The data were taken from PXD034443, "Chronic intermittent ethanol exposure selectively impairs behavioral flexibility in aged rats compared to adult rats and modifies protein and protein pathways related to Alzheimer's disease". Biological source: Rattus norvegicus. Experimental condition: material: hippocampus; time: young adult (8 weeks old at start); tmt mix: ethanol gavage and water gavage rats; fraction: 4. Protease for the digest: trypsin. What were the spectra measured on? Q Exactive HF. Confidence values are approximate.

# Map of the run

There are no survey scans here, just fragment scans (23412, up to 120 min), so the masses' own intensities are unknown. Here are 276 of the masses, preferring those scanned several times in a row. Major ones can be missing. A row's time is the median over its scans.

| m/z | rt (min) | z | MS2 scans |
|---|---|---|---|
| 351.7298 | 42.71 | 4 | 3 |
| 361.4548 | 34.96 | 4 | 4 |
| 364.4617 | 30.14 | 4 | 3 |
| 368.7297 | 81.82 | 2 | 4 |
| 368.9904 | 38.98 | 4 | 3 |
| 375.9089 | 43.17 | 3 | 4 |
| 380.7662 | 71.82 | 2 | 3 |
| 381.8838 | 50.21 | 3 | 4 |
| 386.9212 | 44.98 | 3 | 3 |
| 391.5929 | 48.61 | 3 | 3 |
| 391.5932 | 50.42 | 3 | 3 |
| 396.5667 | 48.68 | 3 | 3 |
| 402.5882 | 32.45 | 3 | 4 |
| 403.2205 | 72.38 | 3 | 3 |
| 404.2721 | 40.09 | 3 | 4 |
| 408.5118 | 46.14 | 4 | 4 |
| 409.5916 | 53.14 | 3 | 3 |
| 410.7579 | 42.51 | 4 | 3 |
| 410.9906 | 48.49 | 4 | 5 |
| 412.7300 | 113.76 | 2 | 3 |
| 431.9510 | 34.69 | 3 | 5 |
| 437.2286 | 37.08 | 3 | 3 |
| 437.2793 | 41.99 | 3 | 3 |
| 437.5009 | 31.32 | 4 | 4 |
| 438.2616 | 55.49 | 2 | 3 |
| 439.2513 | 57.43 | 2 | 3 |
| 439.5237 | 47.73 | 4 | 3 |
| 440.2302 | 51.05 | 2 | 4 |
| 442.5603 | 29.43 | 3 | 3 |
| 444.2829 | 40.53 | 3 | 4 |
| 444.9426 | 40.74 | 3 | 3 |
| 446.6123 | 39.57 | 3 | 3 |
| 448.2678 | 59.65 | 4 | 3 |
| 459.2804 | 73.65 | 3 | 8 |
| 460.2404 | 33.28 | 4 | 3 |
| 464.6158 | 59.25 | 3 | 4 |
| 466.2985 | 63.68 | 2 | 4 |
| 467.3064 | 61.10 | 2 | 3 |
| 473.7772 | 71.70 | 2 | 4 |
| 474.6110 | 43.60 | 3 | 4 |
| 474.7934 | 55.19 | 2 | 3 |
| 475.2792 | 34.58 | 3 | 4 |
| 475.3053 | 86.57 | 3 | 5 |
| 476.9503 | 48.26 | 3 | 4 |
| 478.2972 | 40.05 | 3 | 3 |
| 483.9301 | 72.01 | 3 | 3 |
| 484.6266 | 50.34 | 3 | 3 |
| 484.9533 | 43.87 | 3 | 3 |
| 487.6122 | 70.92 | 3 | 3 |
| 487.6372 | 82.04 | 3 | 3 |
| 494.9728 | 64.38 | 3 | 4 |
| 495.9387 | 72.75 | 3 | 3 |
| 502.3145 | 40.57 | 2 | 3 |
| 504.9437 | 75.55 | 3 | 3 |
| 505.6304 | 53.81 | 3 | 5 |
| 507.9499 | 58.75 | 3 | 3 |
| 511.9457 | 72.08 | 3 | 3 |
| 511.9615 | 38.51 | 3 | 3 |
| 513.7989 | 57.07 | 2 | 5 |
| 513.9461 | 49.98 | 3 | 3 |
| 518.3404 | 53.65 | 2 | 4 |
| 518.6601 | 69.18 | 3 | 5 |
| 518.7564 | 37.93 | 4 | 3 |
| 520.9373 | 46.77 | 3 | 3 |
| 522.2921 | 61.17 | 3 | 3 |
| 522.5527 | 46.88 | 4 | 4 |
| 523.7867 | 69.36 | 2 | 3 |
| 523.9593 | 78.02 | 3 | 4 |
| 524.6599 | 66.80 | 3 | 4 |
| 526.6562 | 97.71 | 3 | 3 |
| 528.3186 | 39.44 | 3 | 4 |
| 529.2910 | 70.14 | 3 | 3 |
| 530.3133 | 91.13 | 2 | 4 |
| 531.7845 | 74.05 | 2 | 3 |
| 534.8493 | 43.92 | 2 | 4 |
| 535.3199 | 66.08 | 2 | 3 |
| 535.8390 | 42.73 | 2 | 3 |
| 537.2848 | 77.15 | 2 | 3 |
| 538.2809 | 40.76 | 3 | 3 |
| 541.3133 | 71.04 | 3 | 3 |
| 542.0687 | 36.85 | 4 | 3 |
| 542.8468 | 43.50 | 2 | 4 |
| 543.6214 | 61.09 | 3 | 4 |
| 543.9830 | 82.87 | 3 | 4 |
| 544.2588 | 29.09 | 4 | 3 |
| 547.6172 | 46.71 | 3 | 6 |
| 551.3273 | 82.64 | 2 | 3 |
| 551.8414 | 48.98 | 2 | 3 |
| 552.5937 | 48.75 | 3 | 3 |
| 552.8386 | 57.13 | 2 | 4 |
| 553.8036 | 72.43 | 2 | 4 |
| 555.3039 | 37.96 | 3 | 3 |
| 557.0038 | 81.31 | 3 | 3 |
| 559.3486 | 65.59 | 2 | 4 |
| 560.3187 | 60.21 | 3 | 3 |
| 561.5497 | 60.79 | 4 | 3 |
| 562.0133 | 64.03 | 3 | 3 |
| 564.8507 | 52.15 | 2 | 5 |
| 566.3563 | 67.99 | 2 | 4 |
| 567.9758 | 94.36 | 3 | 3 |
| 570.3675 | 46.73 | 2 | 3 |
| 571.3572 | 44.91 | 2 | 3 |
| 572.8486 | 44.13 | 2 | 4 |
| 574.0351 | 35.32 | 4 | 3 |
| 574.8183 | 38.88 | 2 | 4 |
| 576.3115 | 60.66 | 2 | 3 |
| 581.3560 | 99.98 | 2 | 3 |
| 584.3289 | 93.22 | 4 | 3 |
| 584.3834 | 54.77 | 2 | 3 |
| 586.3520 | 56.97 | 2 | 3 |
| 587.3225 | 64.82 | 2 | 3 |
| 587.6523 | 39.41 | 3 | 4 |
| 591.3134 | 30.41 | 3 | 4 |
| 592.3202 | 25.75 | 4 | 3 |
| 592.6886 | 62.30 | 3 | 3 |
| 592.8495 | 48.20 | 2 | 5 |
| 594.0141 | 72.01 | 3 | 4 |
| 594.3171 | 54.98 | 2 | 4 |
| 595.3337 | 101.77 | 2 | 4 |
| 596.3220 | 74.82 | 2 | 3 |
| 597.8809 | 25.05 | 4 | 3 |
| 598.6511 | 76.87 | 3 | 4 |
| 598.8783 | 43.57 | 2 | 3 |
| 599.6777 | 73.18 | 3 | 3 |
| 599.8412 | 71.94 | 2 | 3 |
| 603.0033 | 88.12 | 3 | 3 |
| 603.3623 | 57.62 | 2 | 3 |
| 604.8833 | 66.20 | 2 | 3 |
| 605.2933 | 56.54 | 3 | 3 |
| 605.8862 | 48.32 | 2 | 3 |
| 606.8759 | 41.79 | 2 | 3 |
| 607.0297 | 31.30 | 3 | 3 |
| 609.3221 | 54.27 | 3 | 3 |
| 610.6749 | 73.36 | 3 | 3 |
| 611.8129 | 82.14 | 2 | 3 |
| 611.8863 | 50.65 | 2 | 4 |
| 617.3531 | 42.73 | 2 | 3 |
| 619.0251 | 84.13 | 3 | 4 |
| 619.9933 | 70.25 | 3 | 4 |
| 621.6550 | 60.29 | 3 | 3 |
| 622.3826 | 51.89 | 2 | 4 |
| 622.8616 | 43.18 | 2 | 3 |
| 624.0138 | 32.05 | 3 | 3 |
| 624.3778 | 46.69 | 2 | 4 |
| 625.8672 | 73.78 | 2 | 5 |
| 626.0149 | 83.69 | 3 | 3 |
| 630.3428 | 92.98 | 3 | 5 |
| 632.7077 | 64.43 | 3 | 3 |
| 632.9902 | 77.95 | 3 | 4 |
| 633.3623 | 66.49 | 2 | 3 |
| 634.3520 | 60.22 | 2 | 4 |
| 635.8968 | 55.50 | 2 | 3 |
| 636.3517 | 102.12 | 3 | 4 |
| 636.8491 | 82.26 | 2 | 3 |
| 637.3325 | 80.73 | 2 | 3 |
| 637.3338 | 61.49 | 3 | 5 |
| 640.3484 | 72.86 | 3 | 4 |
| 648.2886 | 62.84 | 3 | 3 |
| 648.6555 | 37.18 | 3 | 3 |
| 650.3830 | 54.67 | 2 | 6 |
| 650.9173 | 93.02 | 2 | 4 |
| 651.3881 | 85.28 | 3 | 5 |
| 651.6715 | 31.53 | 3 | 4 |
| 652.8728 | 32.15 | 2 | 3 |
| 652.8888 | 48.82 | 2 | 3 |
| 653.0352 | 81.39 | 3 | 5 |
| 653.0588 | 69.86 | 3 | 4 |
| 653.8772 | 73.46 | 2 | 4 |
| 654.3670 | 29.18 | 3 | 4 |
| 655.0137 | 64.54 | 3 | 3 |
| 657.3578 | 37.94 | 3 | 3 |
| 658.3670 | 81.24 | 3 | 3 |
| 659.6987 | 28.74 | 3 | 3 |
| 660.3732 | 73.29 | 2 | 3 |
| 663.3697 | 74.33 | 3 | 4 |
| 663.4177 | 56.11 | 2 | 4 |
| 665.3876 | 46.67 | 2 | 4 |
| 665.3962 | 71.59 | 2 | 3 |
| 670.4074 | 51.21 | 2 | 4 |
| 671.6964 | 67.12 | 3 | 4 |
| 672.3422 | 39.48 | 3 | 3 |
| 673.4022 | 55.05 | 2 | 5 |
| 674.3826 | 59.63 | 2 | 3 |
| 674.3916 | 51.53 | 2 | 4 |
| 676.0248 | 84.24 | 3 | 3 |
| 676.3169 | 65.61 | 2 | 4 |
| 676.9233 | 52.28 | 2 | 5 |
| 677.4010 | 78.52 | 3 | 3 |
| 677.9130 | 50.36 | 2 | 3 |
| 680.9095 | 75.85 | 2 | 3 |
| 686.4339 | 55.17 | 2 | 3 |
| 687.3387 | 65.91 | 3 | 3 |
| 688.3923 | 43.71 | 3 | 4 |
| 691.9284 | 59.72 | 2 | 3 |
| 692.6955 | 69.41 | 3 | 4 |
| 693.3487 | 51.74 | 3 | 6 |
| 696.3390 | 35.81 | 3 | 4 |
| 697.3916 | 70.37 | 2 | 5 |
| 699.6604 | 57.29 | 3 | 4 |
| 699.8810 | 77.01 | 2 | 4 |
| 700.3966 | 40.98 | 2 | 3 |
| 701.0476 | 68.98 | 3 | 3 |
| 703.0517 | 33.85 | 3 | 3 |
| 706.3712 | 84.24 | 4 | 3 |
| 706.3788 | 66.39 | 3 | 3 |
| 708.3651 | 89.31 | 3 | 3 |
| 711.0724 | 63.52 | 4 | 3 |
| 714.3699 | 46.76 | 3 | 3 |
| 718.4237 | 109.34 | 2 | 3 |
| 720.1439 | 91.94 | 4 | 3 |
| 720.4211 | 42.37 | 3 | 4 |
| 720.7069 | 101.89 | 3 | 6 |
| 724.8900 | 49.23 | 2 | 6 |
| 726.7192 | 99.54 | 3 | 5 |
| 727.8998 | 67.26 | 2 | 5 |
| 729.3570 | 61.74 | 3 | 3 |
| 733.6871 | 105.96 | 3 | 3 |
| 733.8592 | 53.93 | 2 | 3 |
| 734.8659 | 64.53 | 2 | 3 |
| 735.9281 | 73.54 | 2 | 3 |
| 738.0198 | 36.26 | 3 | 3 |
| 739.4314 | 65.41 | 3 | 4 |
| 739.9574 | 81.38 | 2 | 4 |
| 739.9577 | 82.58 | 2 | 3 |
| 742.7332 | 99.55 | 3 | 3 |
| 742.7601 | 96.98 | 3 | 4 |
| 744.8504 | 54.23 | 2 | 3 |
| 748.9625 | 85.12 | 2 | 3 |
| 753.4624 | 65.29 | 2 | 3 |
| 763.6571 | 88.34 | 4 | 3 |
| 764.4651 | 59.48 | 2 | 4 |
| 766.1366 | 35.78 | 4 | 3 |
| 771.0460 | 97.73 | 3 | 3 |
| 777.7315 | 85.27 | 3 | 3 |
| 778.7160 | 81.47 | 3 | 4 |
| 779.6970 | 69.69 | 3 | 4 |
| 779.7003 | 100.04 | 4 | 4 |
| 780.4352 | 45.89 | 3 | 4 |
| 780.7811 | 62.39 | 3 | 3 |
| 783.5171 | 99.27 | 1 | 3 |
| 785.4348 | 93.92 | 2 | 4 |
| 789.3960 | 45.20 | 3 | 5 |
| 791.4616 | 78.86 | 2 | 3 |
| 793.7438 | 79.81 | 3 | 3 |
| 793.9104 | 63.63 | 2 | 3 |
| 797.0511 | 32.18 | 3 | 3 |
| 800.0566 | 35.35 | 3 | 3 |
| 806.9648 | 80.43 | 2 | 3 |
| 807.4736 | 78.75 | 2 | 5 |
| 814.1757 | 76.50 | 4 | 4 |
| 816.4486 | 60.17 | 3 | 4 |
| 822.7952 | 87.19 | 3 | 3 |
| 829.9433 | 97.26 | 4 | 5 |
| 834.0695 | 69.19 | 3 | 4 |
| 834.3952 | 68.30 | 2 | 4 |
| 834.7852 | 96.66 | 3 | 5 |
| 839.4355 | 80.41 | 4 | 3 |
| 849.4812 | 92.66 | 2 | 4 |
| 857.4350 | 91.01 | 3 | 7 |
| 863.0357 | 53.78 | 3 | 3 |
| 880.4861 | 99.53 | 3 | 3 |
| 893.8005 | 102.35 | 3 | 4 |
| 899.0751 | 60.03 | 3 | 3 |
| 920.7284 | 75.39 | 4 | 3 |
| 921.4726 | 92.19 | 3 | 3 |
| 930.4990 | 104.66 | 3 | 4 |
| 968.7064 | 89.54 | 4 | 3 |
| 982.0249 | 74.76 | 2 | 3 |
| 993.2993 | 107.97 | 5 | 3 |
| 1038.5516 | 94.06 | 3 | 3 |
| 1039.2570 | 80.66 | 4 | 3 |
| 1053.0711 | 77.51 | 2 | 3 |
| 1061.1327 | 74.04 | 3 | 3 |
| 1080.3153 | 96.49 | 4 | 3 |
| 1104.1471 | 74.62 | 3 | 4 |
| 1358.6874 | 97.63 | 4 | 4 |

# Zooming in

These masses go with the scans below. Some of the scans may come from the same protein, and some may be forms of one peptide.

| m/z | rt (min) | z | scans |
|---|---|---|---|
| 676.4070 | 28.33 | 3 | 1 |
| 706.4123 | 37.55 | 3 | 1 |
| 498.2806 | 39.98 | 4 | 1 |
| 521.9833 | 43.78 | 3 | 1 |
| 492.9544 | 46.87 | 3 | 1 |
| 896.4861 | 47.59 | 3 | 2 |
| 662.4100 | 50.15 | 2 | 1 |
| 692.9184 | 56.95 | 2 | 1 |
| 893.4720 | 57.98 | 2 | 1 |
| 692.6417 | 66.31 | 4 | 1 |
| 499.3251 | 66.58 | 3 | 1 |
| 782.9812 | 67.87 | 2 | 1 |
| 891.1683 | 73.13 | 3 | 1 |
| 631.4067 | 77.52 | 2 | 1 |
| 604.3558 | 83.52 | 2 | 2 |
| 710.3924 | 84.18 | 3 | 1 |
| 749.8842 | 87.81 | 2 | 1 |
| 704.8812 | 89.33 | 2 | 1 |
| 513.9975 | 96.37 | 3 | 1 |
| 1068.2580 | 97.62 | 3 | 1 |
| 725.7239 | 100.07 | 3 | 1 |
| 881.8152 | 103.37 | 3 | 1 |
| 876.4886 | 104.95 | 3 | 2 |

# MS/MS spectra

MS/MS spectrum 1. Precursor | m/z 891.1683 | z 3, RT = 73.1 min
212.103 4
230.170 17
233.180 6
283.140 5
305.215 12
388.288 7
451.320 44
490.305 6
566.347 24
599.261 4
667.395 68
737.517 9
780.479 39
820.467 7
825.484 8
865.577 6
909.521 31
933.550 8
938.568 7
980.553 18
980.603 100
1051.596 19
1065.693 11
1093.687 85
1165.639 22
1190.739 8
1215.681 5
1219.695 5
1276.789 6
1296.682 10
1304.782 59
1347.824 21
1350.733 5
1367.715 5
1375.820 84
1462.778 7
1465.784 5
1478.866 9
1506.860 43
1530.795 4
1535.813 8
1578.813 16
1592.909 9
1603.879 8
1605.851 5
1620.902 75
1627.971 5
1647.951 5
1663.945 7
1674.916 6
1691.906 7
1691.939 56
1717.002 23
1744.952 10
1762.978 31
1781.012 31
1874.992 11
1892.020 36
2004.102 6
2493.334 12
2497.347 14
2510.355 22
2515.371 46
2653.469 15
Candidate: (+304.21)-K(+304.21)QDLPNAMNAAEITDK(+304.21)
Reliability: high
Source protein: ADP-ribosylation factor 1 (Arf1, P84079) (or a close relative)
Ions assigned: 212.103 = internal PN, 283.140 = internal PNA, 305.215 = cleaved tag, 451.320 = y1, 566.347 = y2, 599.261 = internal PNAMNA, 667.395 = y3, 737.517 = b1, 780.479 = y4, 865.577 = b2, 909.521 = y5, 980.553 = y6, 980.603 = b3, 1051.596 = y7, 1065.693 = a4, 1093.687 = b4, 1165.639 = y8, 1190.739 = b5, 1276.789 = a6, 1296.682 = y9, 1304.782 = b6, 1347.824 = a7, 1367.715 = y10, 1375.820 = b7, 1478.866 = a8, 1506.860 = b8, 1578.813 = y12, 1592.909 = a9, 1603.879 = b9-NH3, 1620.902 = b9, 1663.945 = a10, 1674.916 = b10-NH3, 1691.906 = y13, 1691.939 = b10, 1744.952 = b11-H2O, 1762.978 = b11, 1874.992 = b12-NH3, 1892.020 = b12

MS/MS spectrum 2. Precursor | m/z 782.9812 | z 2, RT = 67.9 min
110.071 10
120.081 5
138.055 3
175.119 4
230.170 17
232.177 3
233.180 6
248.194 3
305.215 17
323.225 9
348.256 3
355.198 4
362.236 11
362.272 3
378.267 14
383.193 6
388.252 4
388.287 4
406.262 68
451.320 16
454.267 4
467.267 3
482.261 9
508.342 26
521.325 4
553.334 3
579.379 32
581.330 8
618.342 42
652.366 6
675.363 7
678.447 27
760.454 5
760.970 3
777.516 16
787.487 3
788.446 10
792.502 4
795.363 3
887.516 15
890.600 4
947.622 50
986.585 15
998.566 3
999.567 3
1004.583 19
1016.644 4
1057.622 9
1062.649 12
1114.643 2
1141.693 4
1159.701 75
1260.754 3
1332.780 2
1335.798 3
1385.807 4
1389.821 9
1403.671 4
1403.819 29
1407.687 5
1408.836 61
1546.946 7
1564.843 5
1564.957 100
Candidate: (+304.21)-TPN(+0.98)GIVVAGK(+304.21)
Reliability: high
Source protein: Phosphorylase b kinase regulatory subunit (Phkb, Q5RKH5)
Ions assigned: 305.215 = cleaved tag, 378.267 = a1, 383.193 = internal PN(+0.98)GI, 406.262 = b1, 451.320 = y1, 482.261 = internal PN(+0.98)GIV, 508.342 = y2, 579.379 = y3, 581.330 = internal PN(+0.98)GIVV, 618.342 = b3, 675.363 = b4, 678.447 = y4, 760.454 = a5, 777.516 = y5, 788.446 = b5, 887.516 = b6, 890.600 = y6, 947.622 = y7, 986.585 = b7, 1057.622 = b8, 1062.649 = y8, 1114.643 = b9, 1159.701 = y9, 1564.957 = parent

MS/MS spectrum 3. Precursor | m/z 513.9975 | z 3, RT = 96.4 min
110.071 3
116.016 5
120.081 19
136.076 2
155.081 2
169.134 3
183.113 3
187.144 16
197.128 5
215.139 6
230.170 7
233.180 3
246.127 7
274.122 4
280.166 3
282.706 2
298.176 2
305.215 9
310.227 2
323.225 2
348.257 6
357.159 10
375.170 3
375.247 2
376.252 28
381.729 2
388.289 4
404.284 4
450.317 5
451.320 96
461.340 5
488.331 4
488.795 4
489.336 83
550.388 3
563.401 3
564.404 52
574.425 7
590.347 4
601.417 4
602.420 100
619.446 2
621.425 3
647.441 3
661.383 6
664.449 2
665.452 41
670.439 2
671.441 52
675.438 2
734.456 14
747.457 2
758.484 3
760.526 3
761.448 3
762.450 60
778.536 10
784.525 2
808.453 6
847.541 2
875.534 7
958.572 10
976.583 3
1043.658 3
Candidate: (+304.21)-ALLC(+57.02)LTLK(+304.21)
Reliability: high
Source protein: Voltage-dependent L-type calcium channel subunit alpha-1C (Cacna1c, P22002)
Ions assigned: 187.144 = internal LT-CO, 197.128 = internal LT-H2O, 215.139 = internal LT, 246.127 = internal LC(+57.02)-CO, 274.122 = internal LC(+57.02), 282.706 = y2²⁺, 305.215 = cleaved tag, 348.257 = a1, 357.159 = internal C(+57.02)LT-H2O, 375.170 = internal C(+57.02)LT, 376.252 = b1, 451.320 = y1, 461.340 = a2, 489.336 = b2, 564.404 = y2, 574.425 = a3, 602.420 = b3, 647.441 = y3-H2O, 665.452 = y3, 734.456 = a4, 760.526 = y4-H2O, 762.450 = b4, 778.536 = y4, 847.541 = a5, 875.534 = b5, 958.572 = b6-H2O, 976.583 = b6

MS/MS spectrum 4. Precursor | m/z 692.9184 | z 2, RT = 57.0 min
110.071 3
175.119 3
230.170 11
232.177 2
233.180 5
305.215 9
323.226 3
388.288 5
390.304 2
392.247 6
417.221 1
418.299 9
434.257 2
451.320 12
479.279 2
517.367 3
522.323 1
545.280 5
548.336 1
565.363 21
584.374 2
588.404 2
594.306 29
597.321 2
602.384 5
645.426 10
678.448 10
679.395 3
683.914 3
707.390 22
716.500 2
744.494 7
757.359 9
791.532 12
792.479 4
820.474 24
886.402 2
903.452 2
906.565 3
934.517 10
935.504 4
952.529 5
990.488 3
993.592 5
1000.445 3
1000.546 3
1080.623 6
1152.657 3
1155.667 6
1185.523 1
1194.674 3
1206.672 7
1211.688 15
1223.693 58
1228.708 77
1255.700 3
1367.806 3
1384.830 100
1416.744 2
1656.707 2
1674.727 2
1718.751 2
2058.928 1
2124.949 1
Candidate: (+304.21)-SSDLINK(+304.21)
Reliability: high
Source protein: KIAA1549 homolog (Kiaa1549, D3Z9D0)
Ions assigned: 305.215 = cleaved tag, 392.247 = b1, 451.320 = y1, 479.279 = b2, 548.336 = y2-NH3, 565.363 = y2, 594.306 = b3, 678.448 = y3, 679.395 = a4, 683.914 = parent-H2O²⁺, 707.390 = b4, 791.532 = y4, 792.479 = a5, 820.474 = b5, 906.565 = y5, 934.517 = b6, 993.592 = y6, 1384.830 = parent

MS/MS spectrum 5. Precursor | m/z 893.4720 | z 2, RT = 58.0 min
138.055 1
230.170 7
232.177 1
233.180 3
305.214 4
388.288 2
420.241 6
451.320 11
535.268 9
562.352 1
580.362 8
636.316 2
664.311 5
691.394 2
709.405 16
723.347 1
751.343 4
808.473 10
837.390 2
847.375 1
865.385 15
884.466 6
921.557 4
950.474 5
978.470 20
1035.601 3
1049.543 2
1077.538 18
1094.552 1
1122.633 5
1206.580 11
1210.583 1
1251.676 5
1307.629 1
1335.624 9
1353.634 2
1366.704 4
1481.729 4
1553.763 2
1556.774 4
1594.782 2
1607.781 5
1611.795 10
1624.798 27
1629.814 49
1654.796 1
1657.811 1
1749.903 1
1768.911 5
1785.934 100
Candidate: (+304.21)-DDESNLVEEK(+304.21)
Reliability: high
Source protein: Kinesin light chain 1 (Klc1, P37285)
Ions assigned: 305.214 = cleaved tag, 420.241 = b1, 451.320 = y1, 535.268 = b2, 562.352 = y2-H2O, 580.362 = y2, 636.316 = a3, 664.311 = b3, 691.394 = y3-H2O, 709.405 = y3, 723.347 = a4, 751.343 = b4, 808.473 = y4, 837.390 = a5, 847.375 = b5-H2O, 865.385 = b5, 884.466 = parent-H2O²⁺, 921.557 = y5, 950.474 = a6, 978.470 = b6, 1035.601 = y6, 1049.543 = a7, 1077.538 = b7, 1122.633 = y7, 1206.580 = b8, 1251.676 = y8, 1307.629 = a9, 1335.624 = b9, 1366.704 = y9, 1785.934 = parent

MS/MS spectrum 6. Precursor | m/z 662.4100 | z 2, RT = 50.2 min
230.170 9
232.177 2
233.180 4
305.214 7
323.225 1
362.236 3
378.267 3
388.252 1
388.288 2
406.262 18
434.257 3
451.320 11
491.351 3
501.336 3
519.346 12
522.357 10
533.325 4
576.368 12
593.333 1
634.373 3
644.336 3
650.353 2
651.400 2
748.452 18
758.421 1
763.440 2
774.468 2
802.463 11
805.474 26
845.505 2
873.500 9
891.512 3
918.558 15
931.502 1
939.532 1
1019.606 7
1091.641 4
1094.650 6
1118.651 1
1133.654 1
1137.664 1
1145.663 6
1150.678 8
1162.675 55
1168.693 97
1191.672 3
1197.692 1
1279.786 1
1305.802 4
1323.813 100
Candidate: (+304.21)-TLGPEAK(+304.21)
Reliability: high
Source protein: RAC-alpha serine/threonine-protein kinase (Akt1, P47196) (or a close relative)
Ions assigned: 305.214 = cleaved tag, 378.267 = a1, 406.262 = b1, 451.320 = y1, 491.351 = a2, 501.336 = b2-H2O, 519.346 = b2, 522.357 = y2, 576.368 = b3, 634.373 = y3-NH3, 651.400 = y3, 748.452 = y4, 774.468 = a5, 802.463 = b5, 805.474 = y5, 845.505 = a6, 873.500 = b6, 918.558 = y6, 1323.813 = parent

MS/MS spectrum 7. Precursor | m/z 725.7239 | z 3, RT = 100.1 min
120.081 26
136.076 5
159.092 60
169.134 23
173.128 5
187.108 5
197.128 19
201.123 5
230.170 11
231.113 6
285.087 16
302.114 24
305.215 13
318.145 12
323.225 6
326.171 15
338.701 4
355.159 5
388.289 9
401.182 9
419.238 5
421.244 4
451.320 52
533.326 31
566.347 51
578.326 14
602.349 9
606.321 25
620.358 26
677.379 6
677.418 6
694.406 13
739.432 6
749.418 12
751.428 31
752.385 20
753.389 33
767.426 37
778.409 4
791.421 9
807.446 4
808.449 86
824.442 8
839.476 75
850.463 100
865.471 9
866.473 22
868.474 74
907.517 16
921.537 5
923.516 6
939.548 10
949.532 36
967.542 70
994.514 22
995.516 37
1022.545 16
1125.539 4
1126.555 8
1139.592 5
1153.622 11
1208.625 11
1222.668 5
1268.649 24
Candidate: (+304.21)-N(+0.98)ISFTVWDVGGQDK(+304.21)
Reliability: high
Source protein: ADP-ribosylation factor 1 (Arf1, P84079) (or a close relative)
Ions assigned: 120.081 = immonium F, 159.092 = immonium W, 173.128 = internal IS-CO, 201.123 = internal IS, 302.114 = internal WD, 305.215 = cleaved tag, 338.701 = y3-H2O²⁺, 401.182 = internal VWD, 451.320 = y1, 533.326 = b2, 566.347 = y2, 602.349 = b3-H2O, 620.358 = b3, 677.379 = y3-NH3, 694.406 = y3, 739.432 = a4, 749.418 = b4-H2O, 751.428 = y4, 767.426 = b4, 778.409 = y11²⁺, 791.421 = y5-NH3, 808.449 = y5, 850.463 = b5-H2O, 868.474 = b5, 907.517 = y6, 939.548 = a6, 949.532 = b6-H2O, 967.542 = b6, 1022.545 = y7, 1153.622 = b7, 1208.625 = y8, 1268.649 = b8

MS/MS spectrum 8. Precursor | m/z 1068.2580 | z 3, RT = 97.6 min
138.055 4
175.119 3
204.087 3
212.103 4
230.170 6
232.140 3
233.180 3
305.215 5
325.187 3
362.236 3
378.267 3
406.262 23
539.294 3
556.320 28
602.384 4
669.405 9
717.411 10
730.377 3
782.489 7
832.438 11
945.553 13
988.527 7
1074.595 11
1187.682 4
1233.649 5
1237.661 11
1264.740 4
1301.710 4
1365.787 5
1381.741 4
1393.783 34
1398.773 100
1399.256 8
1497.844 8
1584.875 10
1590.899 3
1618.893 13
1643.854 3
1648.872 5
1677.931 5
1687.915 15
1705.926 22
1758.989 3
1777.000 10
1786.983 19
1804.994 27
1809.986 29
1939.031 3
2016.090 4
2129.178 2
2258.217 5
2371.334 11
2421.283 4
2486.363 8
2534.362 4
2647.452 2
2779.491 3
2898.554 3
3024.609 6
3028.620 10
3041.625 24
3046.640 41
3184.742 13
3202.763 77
Candidate: (+304.21)-TPVDDK(+304.21)EPQSVPNIEYLLPNIGR
Reliability: high
Source protein: Rho GTPase activating protein 23 (Arhgap23, F1M2D4)
Ions assigned: 175.119 = y1, 212.103 = internal PN, 232.140 = y2, 305.215 = cleaved tag, 325.187 = internal PNI, 378.267 = a1, 406.262 = b1, 539.294 = y5-NH3, 556.320 = y5, 602.384 = b3, 669.405 = y6, 717.411 = b4, 730.377 = internal PNIEYL, 782.489 = y7, 832.438 = b5, 945.553 = y8, 988.527 = internal PVDDK(+304.21)E, 1074.595 = y9, 1187.682 = y10, 1264.740 = b6, 1301.710 = y11, 1365.787 = a7, 1381.741 = y12-NH3, 1393.783 = b7, 1398.773 = y12, 1399.256 = y22²⁺, 1497.844 = y13, 1584.875 = y14, 1590.899 = a9, 1618.893 = b9, 1677.931 = a10, 1687.915 = b10-H2O, 1705.926 = b10, 1777.000 = a11, 1786.983 = b11-H2O, 1804.994 = b11, 1809.986 = y16, 1939.031 = y17, 2016.090 = b13, 2129.178 = b14, 2258.217 = b15, 2371.334 = y18, 2421.283 = b16, 2486.363 = y19, 2534.362 = b17, 2647.452 = b18, 2779.491 = y22-H2O, 3202.763 = parent

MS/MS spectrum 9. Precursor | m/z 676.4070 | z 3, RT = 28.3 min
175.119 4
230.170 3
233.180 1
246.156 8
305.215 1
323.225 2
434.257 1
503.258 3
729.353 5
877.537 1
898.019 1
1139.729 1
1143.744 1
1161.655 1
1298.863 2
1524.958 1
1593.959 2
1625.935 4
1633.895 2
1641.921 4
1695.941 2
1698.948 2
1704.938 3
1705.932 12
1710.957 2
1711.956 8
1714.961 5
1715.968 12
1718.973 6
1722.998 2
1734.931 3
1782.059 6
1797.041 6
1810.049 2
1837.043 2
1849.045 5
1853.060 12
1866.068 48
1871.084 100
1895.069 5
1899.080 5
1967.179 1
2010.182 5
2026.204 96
Candidate: (+304.21)-EK(+304.21)K(+304.21)PEQEAR
Reliability: fairly high
Source protein: Calmin (Clmn, A0A8I5ZQ75)
Ions assigned: 175.119 = y1, 246.156 = y2, 305.215 = cleaved tag, 434.257 = b1, 503.258 = y4, 729.353 = y6, 1161.655 = y7, 1298.863 = b3, 1524.958 = b5, 1593.959 = y8, 1782.059 = b7

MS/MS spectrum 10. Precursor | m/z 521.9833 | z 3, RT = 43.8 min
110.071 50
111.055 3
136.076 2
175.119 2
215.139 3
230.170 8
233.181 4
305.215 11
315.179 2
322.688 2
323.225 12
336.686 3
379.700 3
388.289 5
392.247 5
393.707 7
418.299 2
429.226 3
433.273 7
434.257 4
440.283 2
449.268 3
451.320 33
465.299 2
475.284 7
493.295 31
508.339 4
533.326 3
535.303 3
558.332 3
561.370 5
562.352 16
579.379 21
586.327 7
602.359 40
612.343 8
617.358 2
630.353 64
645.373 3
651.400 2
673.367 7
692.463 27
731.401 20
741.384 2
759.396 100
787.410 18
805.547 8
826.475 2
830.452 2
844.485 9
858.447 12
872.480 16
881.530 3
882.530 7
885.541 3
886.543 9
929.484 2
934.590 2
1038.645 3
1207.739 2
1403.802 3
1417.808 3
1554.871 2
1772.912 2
Candidate: (+304.21)-STHEILQK(+304.21)
Reliability: high
Source protein: Phosphorylase b kinase regulatory subunit (Phkb, Q5RKH5)
Ions assigned: 110.071 = immonium H, 305.215 = cleaved tag, 392.247 = b1, 451.320 = y1, 465.299 = a2, 475.284 = b2-H2O, 493.295 = b2, 561.370 = y2-H2O, 562.352 = y2-NH3, 579.379 = y2, 602.359 = a3, 612.343 = b3-H2O, 630.353 = b3, 692.463 = y3, 731.401 = a4, 741.384 = b4-H2O, 759.396 = b4, 805.547 = y4, 844.485 = a5, 872.480 = b5, 934.590 = y5

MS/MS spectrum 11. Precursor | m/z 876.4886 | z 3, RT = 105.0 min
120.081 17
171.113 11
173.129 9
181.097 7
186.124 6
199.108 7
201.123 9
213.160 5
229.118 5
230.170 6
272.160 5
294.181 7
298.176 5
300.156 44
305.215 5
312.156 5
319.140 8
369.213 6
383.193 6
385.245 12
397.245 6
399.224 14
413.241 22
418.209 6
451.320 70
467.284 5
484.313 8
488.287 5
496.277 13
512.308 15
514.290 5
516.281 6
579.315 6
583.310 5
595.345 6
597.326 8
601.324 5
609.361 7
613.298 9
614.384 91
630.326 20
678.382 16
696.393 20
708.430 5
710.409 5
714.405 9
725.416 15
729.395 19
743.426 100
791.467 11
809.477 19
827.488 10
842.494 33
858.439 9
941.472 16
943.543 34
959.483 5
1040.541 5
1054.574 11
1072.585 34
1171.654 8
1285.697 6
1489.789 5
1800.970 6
Candidate: LGEIVTTIPTIGFNVETVEYK(+304.21)
Reliability: high
Source protein: ADP-ribosylation factor 1 (Arf1, P84079) (or a close relative)
Ions assigned: 120.081 = immonium F, 171.113 = b2, 173.129 = internal VT-CO, 181.097 = internal PT-H2O, 199.108 = internal PT, 201.123 = internal VT, 213.160 = internal IV, 229.118 = internal VE, 272.160 = a3, 300.156 = b3, 305.215 = cleaved tag, 319.140 = internal GFN, 369.213 = internal PTIG, 385.245 = a4, 399.224 = internal GEIV, 413.241 = b4, 418.209 = internal GFNV, 451.320 = y1, 484.313 = a5, 512.308 = b5, 516.281 = internal PTIGF, 595.345 = b6-H2O, 614.384 = y2, 630.326 = internal PTIGFN, 696.393 = b7-H2O, 714.405 = b7, 725.416 = y3-H2O, 743.426 = y3, 809.477 = b8-H2O, 827.488 = b8, 842.494 = y4, 943.543 = y5, 1054.574 = y6-H2O, 1072.585 = y6, 1171.654 = y7, 1285.697 = y8, 1489.789 = y10, 1800.970 = y13

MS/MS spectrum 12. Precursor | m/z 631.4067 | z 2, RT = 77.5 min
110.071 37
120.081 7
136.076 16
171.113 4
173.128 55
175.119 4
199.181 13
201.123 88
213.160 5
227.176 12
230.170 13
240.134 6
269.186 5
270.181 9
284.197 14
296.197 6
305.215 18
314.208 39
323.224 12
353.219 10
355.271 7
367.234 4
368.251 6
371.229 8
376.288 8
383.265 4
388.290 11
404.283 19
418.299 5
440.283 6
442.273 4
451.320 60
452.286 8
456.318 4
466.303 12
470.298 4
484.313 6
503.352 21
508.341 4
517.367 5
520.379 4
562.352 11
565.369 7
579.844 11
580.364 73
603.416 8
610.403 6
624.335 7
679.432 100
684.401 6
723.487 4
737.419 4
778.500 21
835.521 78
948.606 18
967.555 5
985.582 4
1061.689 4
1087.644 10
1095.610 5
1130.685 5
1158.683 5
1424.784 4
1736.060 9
Candidate: TVLLGVVEK(+304.21)
Reliability: high
Source protein: KIAA1549 homolog (Kiaa1549, D3Z9D0)
Ions assigned: 171.113 = internal LG, 173.128 = a2, 199.181 = internal LL-CO, 201.123 = b2, 213.160 = internal VL, 227.176 = internal LL, 270.181 = internal LGV, 284.197 = internal LLG, 296.197 = b3-H2O, 305.215 = cleaved tag, 314.208 = b3, 383.265 = internal VLLG, 451.320 = y1, 456.318 = a5, 466.303 = b5-H2O, 484.313 = b5, 562.352 = y2-H2O, 565.369 = b6-H2O, 580.364 = y2, 679.432 = y3, 778.500 = y4, 835.521 = y5, 948.606 = y6, 1061.689 = y7

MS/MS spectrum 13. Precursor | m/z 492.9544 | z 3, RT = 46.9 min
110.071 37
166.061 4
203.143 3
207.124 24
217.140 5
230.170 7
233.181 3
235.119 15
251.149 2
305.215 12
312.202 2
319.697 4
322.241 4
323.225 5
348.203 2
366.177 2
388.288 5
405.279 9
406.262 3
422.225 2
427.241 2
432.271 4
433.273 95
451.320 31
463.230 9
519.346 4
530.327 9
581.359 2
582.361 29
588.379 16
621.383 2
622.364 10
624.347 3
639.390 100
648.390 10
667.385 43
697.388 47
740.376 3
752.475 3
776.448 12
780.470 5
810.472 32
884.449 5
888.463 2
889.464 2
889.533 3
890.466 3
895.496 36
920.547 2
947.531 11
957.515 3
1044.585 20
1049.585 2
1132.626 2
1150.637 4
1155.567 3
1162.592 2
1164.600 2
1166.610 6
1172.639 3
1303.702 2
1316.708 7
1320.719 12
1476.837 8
Candidate: (+304.21)-QPHLDMK(+304.21)
Reliability: high
Source protein: Peptidyl-prolyl cis-trans isomerase-like 3 (Ppil3, Q812D3)
Ions assigned: 110.071 = immonium H, 207.124 = internal PH-CO, 235.119 = internal PH, 251.149 = internal HL, 305.215 = cleaved tag, 348.203 = internal PHL, 366.177 = internal HLD, 405.279 = a1, 433.273 = b1, 451.320 = y1, 463.230 = internal PHLD, 530.327 = b2, 582.361 = y2, 639.390 = a3, 667.385 = b3, 697.388 = y3, 752.475 = a4, 780.470 = b4, 810.472 = y4, 895.496 = b5, 947.531 = y5, 1044.585 = y6

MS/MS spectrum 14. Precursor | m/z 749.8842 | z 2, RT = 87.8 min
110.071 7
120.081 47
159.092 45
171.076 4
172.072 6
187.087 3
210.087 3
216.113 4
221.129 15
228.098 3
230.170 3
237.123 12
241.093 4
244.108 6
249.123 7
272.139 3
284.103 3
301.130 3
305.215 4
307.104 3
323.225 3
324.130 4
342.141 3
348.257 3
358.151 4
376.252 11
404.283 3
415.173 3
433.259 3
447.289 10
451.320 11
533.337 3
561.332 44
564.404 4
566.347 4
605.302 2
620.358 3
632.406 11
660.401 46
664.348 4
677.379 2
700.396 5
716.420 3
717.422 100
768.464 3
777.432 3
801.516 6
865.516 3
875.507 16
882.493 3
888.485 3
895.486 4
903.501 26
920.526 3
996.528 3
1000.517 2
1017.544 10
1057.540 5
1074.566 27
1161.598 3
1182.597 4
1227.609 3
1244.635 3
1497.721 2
Candidate: (+304.21)-AANVGWNGSTFA
Reliability: high
Source protein: Macrophage migration inhibitory factor (Mif, P30904)
Ions assigned: 120.081 = immonium F, 159.092 = immonium W, 172.072 = internal NG, 216.113 = internal GW-CO, 221.129 = internal TF-CO, 237.123 = y2, 244.108 = internal GW, 249.123 = internal TF, 301.130 = internal WN, 305.215 = cleaved tag, 348.257 = a1, 358.151 = internal GWN, 376.252 = b1, 415.173 = internal GWNG, 447.289 = b2, 533.337 = a3, 561.332 = b3, 632.406 = a4, 660.401 = b4, 700.396 = b5-NH3, 717.422 = b5, 875.507 = a6, 903.501 = b6, 1000.517 = b7-NH3, 1017.544 = b7, 1057.540 = b8-NH3, 1074.566 = b8, 1161.598 = b9, 1244.635 = b10-H2O

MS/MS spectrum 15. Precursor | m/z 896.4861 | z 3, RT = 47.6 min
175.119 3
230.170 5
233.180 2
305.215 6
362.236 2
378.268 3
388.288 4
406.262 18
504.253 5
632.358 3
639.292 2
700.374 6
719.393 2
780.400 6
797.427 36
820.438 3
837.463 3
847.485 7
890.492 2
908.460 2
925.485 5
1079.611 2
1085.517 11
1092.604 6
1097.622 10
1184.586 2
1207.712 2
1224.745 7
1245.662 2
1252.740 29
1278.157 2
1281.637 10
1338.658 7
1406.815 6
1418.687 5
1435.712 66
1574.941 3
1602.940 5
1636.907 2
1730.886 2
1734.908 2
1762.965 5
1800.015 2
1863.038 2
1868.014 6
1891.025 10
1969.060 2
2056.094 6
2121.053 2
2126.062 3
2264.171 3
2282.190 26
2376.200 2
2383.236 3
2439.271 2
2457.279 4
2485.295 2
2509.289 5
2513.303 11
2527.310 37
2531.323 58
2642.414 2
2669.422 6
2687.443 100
Candidate: (+304.21)-TPESTK(+304.21)PGPVC(+57.02)QPPVSQNR
Reliability: high
Source protein: Ankrd40 protein (Ankrd40, A0A9K3Y7U6)
Ions assigned: 175.119 = y1, 305.215 = cleaved tag, 378.268 = a1, 406.262 = b1, 504.253 = y4, 632.358 = b3, 639.292 = internal PGPVC(+57.02)Q, 700.374 = y6, 719.393 = b4, 780.400 = y7-NH3, 797.427 = y7, 820.438 = b5, 847.485 = internal PESTK(+304.21), 908.460 = y8-NH3, 925.485 = y8, 1085.517 = y9, 1092.604 = b15²⁺, 1184.586 = y10, 1224.745 = a6, 1252.740 = b6, 1281.637 = y11, 1338.658 = y12, 1406.815 = b8, 1418.687 = y13-NH3, 1435.712 = y13, 1574.941 = a10, 1602.940 = b10, 1762.965 = b11, 1863.038 = a12, 1868.014 = y14, 1891.025 = b12, 1969.060 = y15, 2056.094 = y16, 2264.171 = y18-H2O, 2282.190 = y18, 2687.443 = parent

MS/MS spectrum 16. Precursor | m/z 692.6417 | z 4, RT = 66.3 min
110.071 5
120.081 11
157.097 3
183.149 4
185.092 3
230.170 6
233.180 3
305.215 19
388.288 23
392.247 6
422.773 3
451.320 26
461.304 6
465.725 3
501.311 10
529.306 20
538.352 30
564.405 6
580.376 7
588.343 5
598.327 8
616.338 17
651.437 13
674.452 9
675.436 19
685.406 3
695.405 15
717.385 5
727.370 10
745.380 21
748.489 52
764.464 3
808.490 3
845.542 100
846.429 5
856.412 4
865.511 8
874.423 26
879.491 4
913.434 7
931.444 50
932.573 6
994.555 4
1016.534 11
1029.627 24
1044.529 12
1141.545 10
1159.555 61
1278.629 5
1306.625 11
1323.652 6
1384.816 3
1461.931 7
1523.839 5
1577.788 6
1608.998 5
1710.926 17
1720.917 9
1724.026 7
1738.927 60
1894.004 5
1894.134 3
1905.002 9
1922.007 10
Candidate: (+304.21)-SHSEEGLDFK(+304.21)PSPPLSK(+304.21)
Reliability: high
Source protein: Calmin (Clmn, A0A8I5ZQ75)
Ions assigned: 110.071 = immonium H, 120.081 = immonium F, 157.097 = internal PS-CO, 185.092 = internal PS, 305.215 = cleaved tag, 392.247 = b1, 451.320 = y1, 501.311 = a2, 529.306 = b2, 538.352 = y2, 580.376 = internal FK(+304.21), 588.343 = a3, 598.327 = b3-H2O, 616.338 = b3, 651.437 = y3, 695.405 = internal DFK(+304.21), 717.385 = a4, 727.370 = b4-H2O, 745.380 = b4, 748.489 = y4, 764.464 = internal FK(+304.21)PS, 808.490 = internal LDFK(+304.21), 845.542 = y5, 846.429 = a5, 856.412 = b5-H2O, 874.423 = b5, 913.434 = b6-H2O, 931.444 = b6, 932.573 = y6, 1016.534 = a7, 1029.627 = y7, 1044.529 = b7, 1141.545 = b8-H2O, 1159.555 = b8, 1278.629 = a9, 1306.625 = b9, 1461.931 = y8, 1608.998 = y9, 1710.926 = a10, 1720.917 = b10-H2O, 1724.026 = y10, 1738.927 = b10, 1894.134 = y12, 1905.002 = b12-H2O

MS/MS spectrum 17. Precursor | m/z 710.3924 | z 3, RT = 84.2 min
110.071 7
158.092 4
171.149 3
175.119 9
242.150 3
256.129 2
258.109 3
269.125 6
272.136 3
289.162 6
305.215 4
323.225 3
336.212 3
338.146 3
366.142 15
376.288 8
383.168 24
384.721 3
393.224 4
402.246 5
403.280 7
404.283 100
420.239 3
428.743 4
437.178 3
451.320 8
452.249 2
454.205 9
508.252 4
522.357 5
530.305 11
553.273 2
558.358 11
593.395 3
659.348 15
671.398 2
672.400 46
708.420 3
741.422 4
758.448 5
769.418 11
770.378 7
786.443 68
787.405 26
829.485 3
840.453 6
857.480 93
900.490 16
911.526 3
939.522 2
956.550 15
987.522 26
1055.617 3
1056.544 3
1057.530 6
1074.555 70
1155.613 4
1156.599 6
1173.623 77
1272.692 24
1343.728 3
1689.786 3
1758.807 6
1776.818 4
Candidate: (+304.21)-VPGNNAVVSSLQEQLNR
Reliability: high
Source protein: Rho GTPase activating protein 23 (Arhgap23, F1M2D4)
Ions assigned: 158.092 = y1-NH3, 175.119 = y1, 242.150 = internal LQ, 258.109 = internal QE, 269.125 = internal PGN, 272.136 = y2-NH3, 289.162 = y2, 305.215 = cleaved tag, 376.288 = a1, 383.168 = internal PGNN, 402.246 = y3, 404.283 = b1, 454.205 = internal PGNNA, 530.305 = y4, 553.273 = internal PGNNAV, 558.358 = b3, 659.348 = y5, 672.400 = b4, 758.448 = a5, 769.418 = b5-NH3, 770.378 = y6-NH3, 786.443 = b5, 787.405 = y6, 829.485 = a6, 840.453 = b6-NH3, 857.480 = b6, 900.490 = y7, 939.522 = b7-NH3, 956.550 = b7, 987.522 = y8, 1055.617 = b8, 1056.544 = y9-H2O, 1057.530 = y9-NH3, 1074.555 = y9, 1155.613 = y10-H2O, 1156.599 = y10-NH3, 1173.623 = y10, 1272.692 = y11, 1343.728 = y12

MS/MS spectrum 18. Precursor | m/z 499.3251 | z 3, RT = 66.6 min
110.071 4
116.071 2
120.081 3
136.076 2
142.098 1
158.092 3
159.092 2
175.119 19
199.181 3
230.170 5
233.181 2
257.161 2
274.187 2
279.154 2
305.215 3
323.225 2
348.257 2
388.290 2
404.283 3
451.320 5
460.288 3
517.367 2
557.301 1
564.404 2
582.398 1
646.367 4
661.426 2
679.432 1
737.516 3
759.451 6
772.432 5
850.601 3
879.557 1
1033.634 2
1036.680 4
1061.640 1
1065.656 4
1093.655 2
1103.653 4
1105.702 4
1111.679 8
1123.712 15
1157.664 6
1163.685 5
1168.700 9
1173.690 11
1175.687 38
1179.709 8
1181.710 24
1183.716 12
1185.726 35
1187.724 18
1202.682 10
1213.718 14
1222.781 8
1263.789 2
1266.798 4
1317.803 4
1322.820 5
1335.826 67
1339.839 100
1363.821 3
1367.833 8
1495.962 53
Candidate: (+304.21)-K(+304.21)LWSVVR
Reliability: fairly high
Source protein: Phosphorylase b kinase regulatory subunit (Phkb, Q5RKH5)
Ions assigned: 158.092 = y1-NH3, 159.092 = immonium W, 175.119 = y1, 257.161 = y2-NH3, 274.187 = y2, 305.215 = cleaved tag, 460.288 = y4, 646.367 = y5, 661.426 = b6²⁺, 737.516 = b1, 759.451 = y6, 850.601 = b2, 1036.680 = b3, 1105.702 = b4-H2O, 1123.712 = b4, 1222.781 = b5, 1495.962 = parent

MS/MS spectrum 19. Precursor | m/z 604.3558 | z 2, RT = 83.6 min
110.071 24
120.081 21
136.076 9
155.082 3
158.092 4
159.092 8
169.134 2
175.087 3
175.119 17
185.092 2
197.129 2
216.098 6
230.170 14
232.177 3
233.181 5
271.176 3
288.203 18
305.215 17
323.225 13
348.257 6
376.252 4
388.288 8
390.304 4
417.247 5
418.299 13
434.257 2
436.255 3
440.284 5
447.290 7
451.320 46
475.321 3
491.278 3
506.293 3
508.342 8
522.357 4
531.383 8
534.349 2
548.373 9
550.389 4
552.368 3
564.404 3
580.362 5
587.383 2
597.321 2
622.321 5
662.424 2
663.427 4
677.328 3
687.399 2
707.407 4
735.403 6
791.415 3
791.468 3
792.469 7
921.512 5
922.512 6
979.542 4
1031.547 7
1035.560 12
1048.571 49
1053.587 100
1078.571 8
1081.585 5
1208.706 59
Candidate: (+304.21)-ILMEEIR
Reliability: medium
Alternative assignments: (+304.21)-LLMEELR - very low
Source protein: RAC-alpha serine/threonine-protein kinase (Akt1, P47196) (or a close relative)
Ions assigned (first sequence): 158.092 = y1-NH3, 175.119 = y1, 271.176 = y2-NH3, 288.203 = y2, 305.215 = cleaved tag, 390.304 = a1, 417.247 = y3, 418.299 = b1, 531.383 = b2, 662.424 = b3, 677.328 = y5, 791.468 = b4

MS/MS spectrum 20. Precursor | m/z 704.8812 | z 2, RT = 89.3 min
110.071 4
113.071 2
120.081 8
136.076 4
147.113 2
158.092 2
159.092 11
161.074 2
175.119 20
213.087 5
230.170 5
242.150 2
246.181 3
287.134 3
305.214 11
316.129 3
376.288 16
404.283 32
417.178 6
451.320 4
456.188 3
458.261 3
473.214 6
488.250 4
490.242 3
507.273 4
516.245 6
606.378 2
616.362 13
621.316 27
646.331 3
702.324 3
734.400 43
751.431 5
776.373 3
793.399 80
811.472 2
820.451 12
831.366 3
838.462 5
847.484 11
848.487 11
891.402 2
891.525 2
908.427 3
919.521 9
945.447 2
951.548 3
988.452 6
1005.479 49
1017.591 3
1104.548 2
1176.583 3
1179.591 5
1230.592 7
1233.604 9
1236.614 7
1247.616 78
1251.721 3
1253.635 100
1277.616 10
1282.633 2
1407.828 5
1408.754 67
Candidate: (+304.21)-VPDFGVWER
Reliability: high
Source protein: Phosphorylase b kinase regulatory subunit (Phkb, Q5RKH5)
Ions assigned: 120.081 = immonium F, 158.092 = y1-NH3, 159.092 = immonium W, 175.119 = y1, 287.134 = y2-NH3, 305.214 = cleaved tag, 376.288 = a1, 404.283 = b1, 417.178 = internal PDFG, 473.214 = y3-NH3, 490.242 = y3, 516.245 = internal PDFGV, 616.362 = b3, 646.331 = y5, 702.324 = internal PDFGVW, 776.373 = y6-NH3, 793.399 = y6, 820.451 = b5, 891.402 = y7-NH3, 891.525 = a6, 908.427 = y7, 919.521 = b6, 988.452 = y8-NH3, 1005.479 = y8, 1408.754 = parent

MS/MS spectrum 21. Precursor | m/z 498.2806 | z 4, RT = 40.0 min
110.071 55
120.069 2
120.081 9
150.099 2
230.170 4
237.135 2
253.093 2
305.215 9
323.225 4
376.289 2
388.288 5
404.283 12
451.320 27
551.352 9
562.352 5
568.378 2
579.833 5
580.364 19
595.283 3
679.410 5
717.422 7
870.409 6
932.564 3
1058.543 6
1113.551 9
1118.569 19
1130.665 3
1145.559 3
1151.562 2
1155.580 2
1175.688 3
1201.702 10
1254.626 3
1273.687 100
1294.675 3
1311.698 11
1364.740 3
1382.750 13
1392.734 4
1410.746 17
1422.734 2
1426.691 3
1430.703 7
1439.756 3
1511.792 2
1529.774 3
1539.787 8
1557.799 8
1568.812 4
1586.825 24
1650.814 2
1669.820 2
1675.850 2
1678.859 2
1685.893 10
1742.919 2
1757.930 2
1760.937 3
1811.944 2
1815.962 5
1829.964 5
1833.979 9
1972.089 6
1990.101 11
Candidate: (+304.21)-VFQPRPEDHEK(+304.21)
Reliability: high
Source protein: Large ribosomal subunit protein uL30m (Mrpl30, P0C2C1)
Ions assigned: 110.071 = immonium H, 120.081 = immonium F, 253.093 = internal DH, 305.215 = cleaved tag, 376.289 = a1, 404.283 = b1, 451.320 = y1, 551.352 = b2, 562.352 = y2-H2O, 579.833 = b7²⁺, 580.364 = y2, 595.283 = internal PRPED, 679.410 = b3, 717.422 = y3, 932.564 = b5, 1058.543 = y6, 1273.687 = b8, 1294.675 = y8-NH3, 1311.698 = y8, 1382.750 = a9, 1392.734 = b9-H2O, 1410.746 = b9, 1422.734 = y9-NH3, 1439.756 = y9, 1511.792 = a10, 1539.787 = b10, 1568.812 = y10-H2O, 1586.825 = y10, 1990.101 = parent

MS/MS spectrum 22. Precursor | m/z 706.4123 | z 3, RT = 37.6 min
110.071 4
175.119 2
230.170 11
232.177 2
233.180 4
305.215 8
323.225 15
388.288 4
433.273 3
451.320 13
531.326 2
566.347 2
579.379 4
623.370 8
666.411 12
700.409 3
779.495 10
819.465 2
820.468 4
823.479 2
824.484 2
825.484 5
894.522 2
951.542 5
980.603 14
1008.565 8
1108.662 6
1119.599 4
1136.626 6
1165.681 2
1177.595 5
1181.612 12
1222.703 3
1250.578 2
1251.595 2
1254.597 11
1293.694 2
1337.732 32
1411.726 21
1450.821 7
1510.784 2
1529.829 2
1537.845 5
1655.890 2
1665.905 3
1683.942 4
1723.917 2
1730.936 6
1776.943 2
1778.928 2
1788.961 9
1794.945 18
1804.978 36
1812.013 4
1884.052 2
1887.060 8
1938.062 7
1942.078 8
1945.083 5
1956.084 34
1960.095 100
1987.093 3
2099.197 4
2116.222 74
Candidate: (+304.21)-QK(+304.21)DQGGDISQK(+304.21) via the M+1 peak
Reliability: high
Source protein: Voltage-dependent L-type calcium channel subunit alpha-1C (Cacna1c, P22002)
Ions assigned: 305.215 = cleaved tag, 433.273 = b1, 451.320 = y1, 579.379 = y2, 666.411 = y3, 700.409 = parent-NH3³⁺, 779.495 = y4, 894.522 = y5, 951.542 = y6, 980.603 = b3, 1008.565 = y7, 1108.662 = b4, 1119.599 = y8-NH3, 1136.626 = y8, 1165.681 = b5, 1222.703 = b6, 1337.732 = b7, 1450.821 = b8, 1537.845 = b9, 1665.905 = b10, 1683.942 = y10, 2116.222 = parent

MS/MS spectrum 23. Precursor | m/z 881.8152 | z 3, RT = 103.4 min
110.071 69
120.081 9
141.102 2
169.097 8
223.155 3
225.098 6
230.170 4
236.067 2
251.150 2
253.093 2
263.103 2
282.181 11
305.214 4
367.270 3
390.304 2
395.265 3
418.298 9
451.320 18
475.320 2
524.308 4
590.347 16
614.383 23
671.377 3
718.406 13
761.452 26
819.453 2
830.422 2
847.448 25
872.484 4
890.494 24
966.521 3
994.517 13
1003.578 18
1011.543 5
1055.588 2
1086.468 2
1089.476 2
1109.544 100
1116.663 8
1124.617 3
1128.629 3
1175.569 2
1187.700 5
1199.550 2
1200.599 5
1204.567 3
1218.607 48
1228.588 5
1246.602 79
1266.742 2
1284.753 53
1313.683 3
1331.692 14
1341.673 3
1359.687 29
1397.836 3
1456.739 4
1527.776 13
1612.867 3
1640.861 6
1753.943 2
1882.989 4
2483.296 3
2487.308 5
Candidate: (+304.21)-IGDQEFDHLPALLEFYK(+304.21)
Reliability: high
Source protein: Crk-like protein (Crkl, Q5U2U2)
Ions assigned: 110.071 = immonium H, 120.081 = immonium F, 141.102 = internal PA-CO, 169.097 = internal PA, 223.155 = internal HL-CO, 225.098 = internal DH-CO, 251.150 = internal HL, 253.093 = internal DH, 263.103 = internal FD, 282.181 = internal LPA, 305.214 = cleaved tag, 390.304 = a1, 395.265 = internal LPAL, 418.298 = b1, 451.320 = y1, 475.320 = b2, 524.308 = internal PALLE, 590.347 = b3, 614.383 = y2, 671.377 = internal PALLEF, 718.406 = b4, 761.452 = y3, 819.453 = a5, 830.422 = b5-NH3, 847.448 = b5, 872.484 = y4-H2O, 890.494 = y4, 966.521 = a6, 994.517 = b6, 1003.578 = y5, 1109.544 = b7, 1116.663 = y6, 1187.700 = y7, 1218.607 = a8, 1228.588 = b8-H2O, 1246.602 = b8, 1266.742 = y8-H2O, 1284.753 = y8, 1331.692 = a9, 1341.673 = b9-H2O, 1359.687 = b9, 1397.836 = y9, 1456.739 = b10, 1527.776 = b11, 1612.867 = a12, 1640.861 = b12, 1753.943 = b13, 1882.989 = b14

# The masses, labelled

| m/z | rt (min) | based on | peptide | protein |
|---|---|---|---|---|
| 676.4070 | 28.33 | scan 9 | (+304.21)-EK(+304.21)K(+304.21)PEQEAR | Clmn |
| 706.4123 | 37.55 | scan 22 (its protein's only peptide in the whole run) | (+304.21)-QK(+304.21)DQGGDISQK(+304.21) via the M+1 peak | Cacna1c (rests on one peptide) |
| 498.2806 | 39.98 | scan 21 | (+304.21)-VFQPRPEDHEK(+304.21) | Mrpl30 |
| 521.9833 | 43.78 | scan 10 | (+304.21)-STHEILQK(+304.21) | Phkb |
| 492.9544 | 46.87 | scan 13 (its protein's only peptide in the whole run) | (+304.21)-QPHLDMK(+304.21) | Ppil3 (rests on one peptide) |
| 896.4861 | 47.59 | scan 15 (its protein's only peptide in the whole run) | (+304.21)-TPESTK(+304.21)PGPVC(+57.02)QPPVSQNR | Ankrd40 (rests on one peptide) |
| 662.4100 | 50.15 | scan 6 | (+304.21)-TLGPEAK(+304.21) | Akt1 (or a close relative) |
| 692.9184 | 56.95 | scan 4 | (+304.21)-SSDLINK(+304.21) | KIAA1549 homolog (D3Z9D0) |
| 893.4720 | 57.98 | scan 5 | (+304.21)-DDESNLVEEK(+304.21) | Klc1 |
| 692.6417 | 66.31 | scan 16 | (+304.21)-SHSEEGLDFK(+304.21)PSPPLSK(+304.21) | Clmn |
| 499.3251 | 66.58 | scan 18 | (+304.21)-K(+304.21)LWSVVR | Phkb |
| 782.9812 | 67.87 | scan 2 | (+304.21)-TPN(+0.98)GIVVAGK(+304.21) | Phkb |
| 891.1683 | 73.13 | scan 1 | (+304.21)-K(+304.21)QDLPNAMNAAEITDK(+304.21) | Arf1 (or a close relative) |
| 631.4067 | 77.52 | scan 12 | TVLLGVVEK(+304.21) | KIAA1549 homolog (D3Z9D0) |
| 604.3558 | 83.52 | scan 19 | (+304.21)-ILMEEIR (I or L uncertain) | Akt1 (or a close relative) |
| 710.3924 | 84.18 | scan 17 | (+304.21)-VPGNNAVVSSLQEQLNR | Arhgap23 |
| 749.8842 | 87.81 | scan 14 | (+304.21)-AANVGWNGSTFA | Mif |
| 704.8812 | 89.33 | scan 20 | (+304.21)-VPDFGVWER | Phkb |
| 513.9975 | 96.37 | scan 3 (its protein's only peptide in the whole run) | (+304.21)-ALLC(+57.02)LTLK(+304.21) | Cacna1c (rests on one peptide) |
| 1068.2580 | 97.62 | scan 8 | (+304.21)-TPVDDK(+304.21)EPQSVPNIEYLLPNIGR | Arhgap23 |
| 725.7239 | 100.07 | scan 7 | (+304.21)-N(+0.98)ISFTVWDVGGQDK(+304.21) | Arf1 (or a close relative) |
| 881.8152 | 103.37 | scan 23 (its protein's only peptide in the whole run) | (+304.21)-IGDQEFDHLPALLEFYK(+304.21) | Crkl (rests on one peptide) |
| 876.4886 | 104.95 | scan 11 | LGEIVTTIPTIGFNVETVEYK(+304.21) | Arf1 (or a close relative) |

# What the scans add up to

- Scans 1, 7 and 11: 3 peptides of ADP-ribosylation factor 1 (Arf1, P84079). These scans cover residues 39-73 and 127-142 of its 181 residues. Each could also come from a close relative.
- Scans 2, 10, 18 and 20: 4 peptides of Phosphorylase b kinase regulatory subunit (Phkb, Q5RKH5). These scans cover residues 215-223, 723-730, 777-783 and 952-961 of its 1100 residues.
- Scans 3 and 22: 2 peptides of Voltage-dependent L-type calcium channel subunit alpha-1C (Cacna1c, P22002). These scans cover residues 133-140 and 1936-1946 of its 2169 residues.
- Scans 4 and 12: 2 peptides of KIAA1549 homolog (Kiaa1549, D3Z9D0). These scans cover residues 1159-1167 and 1242-1248 of its 1937 residues.
- Scans 6 and 19: 2 peptides of RAC-alpha serine/threonine-protein kinase (Akt1, P47196). These scans cover residues 361-367 and 371-377 of its 480 residues. Each could also come from a close relative.
- Scans 8 and 17: 2 peptides of Rho GTPase activating protein 23 (Arhgap23, F1M2D4). These scans cover residues 970-986 and 1134-1156 of its 1505 residues.
- Scans 9 and 16: 2 peptides of Calmin (Clmn, A0A8I5ZQ75). These scans cover residues 475-483 and 711-727 of its 1079 residues.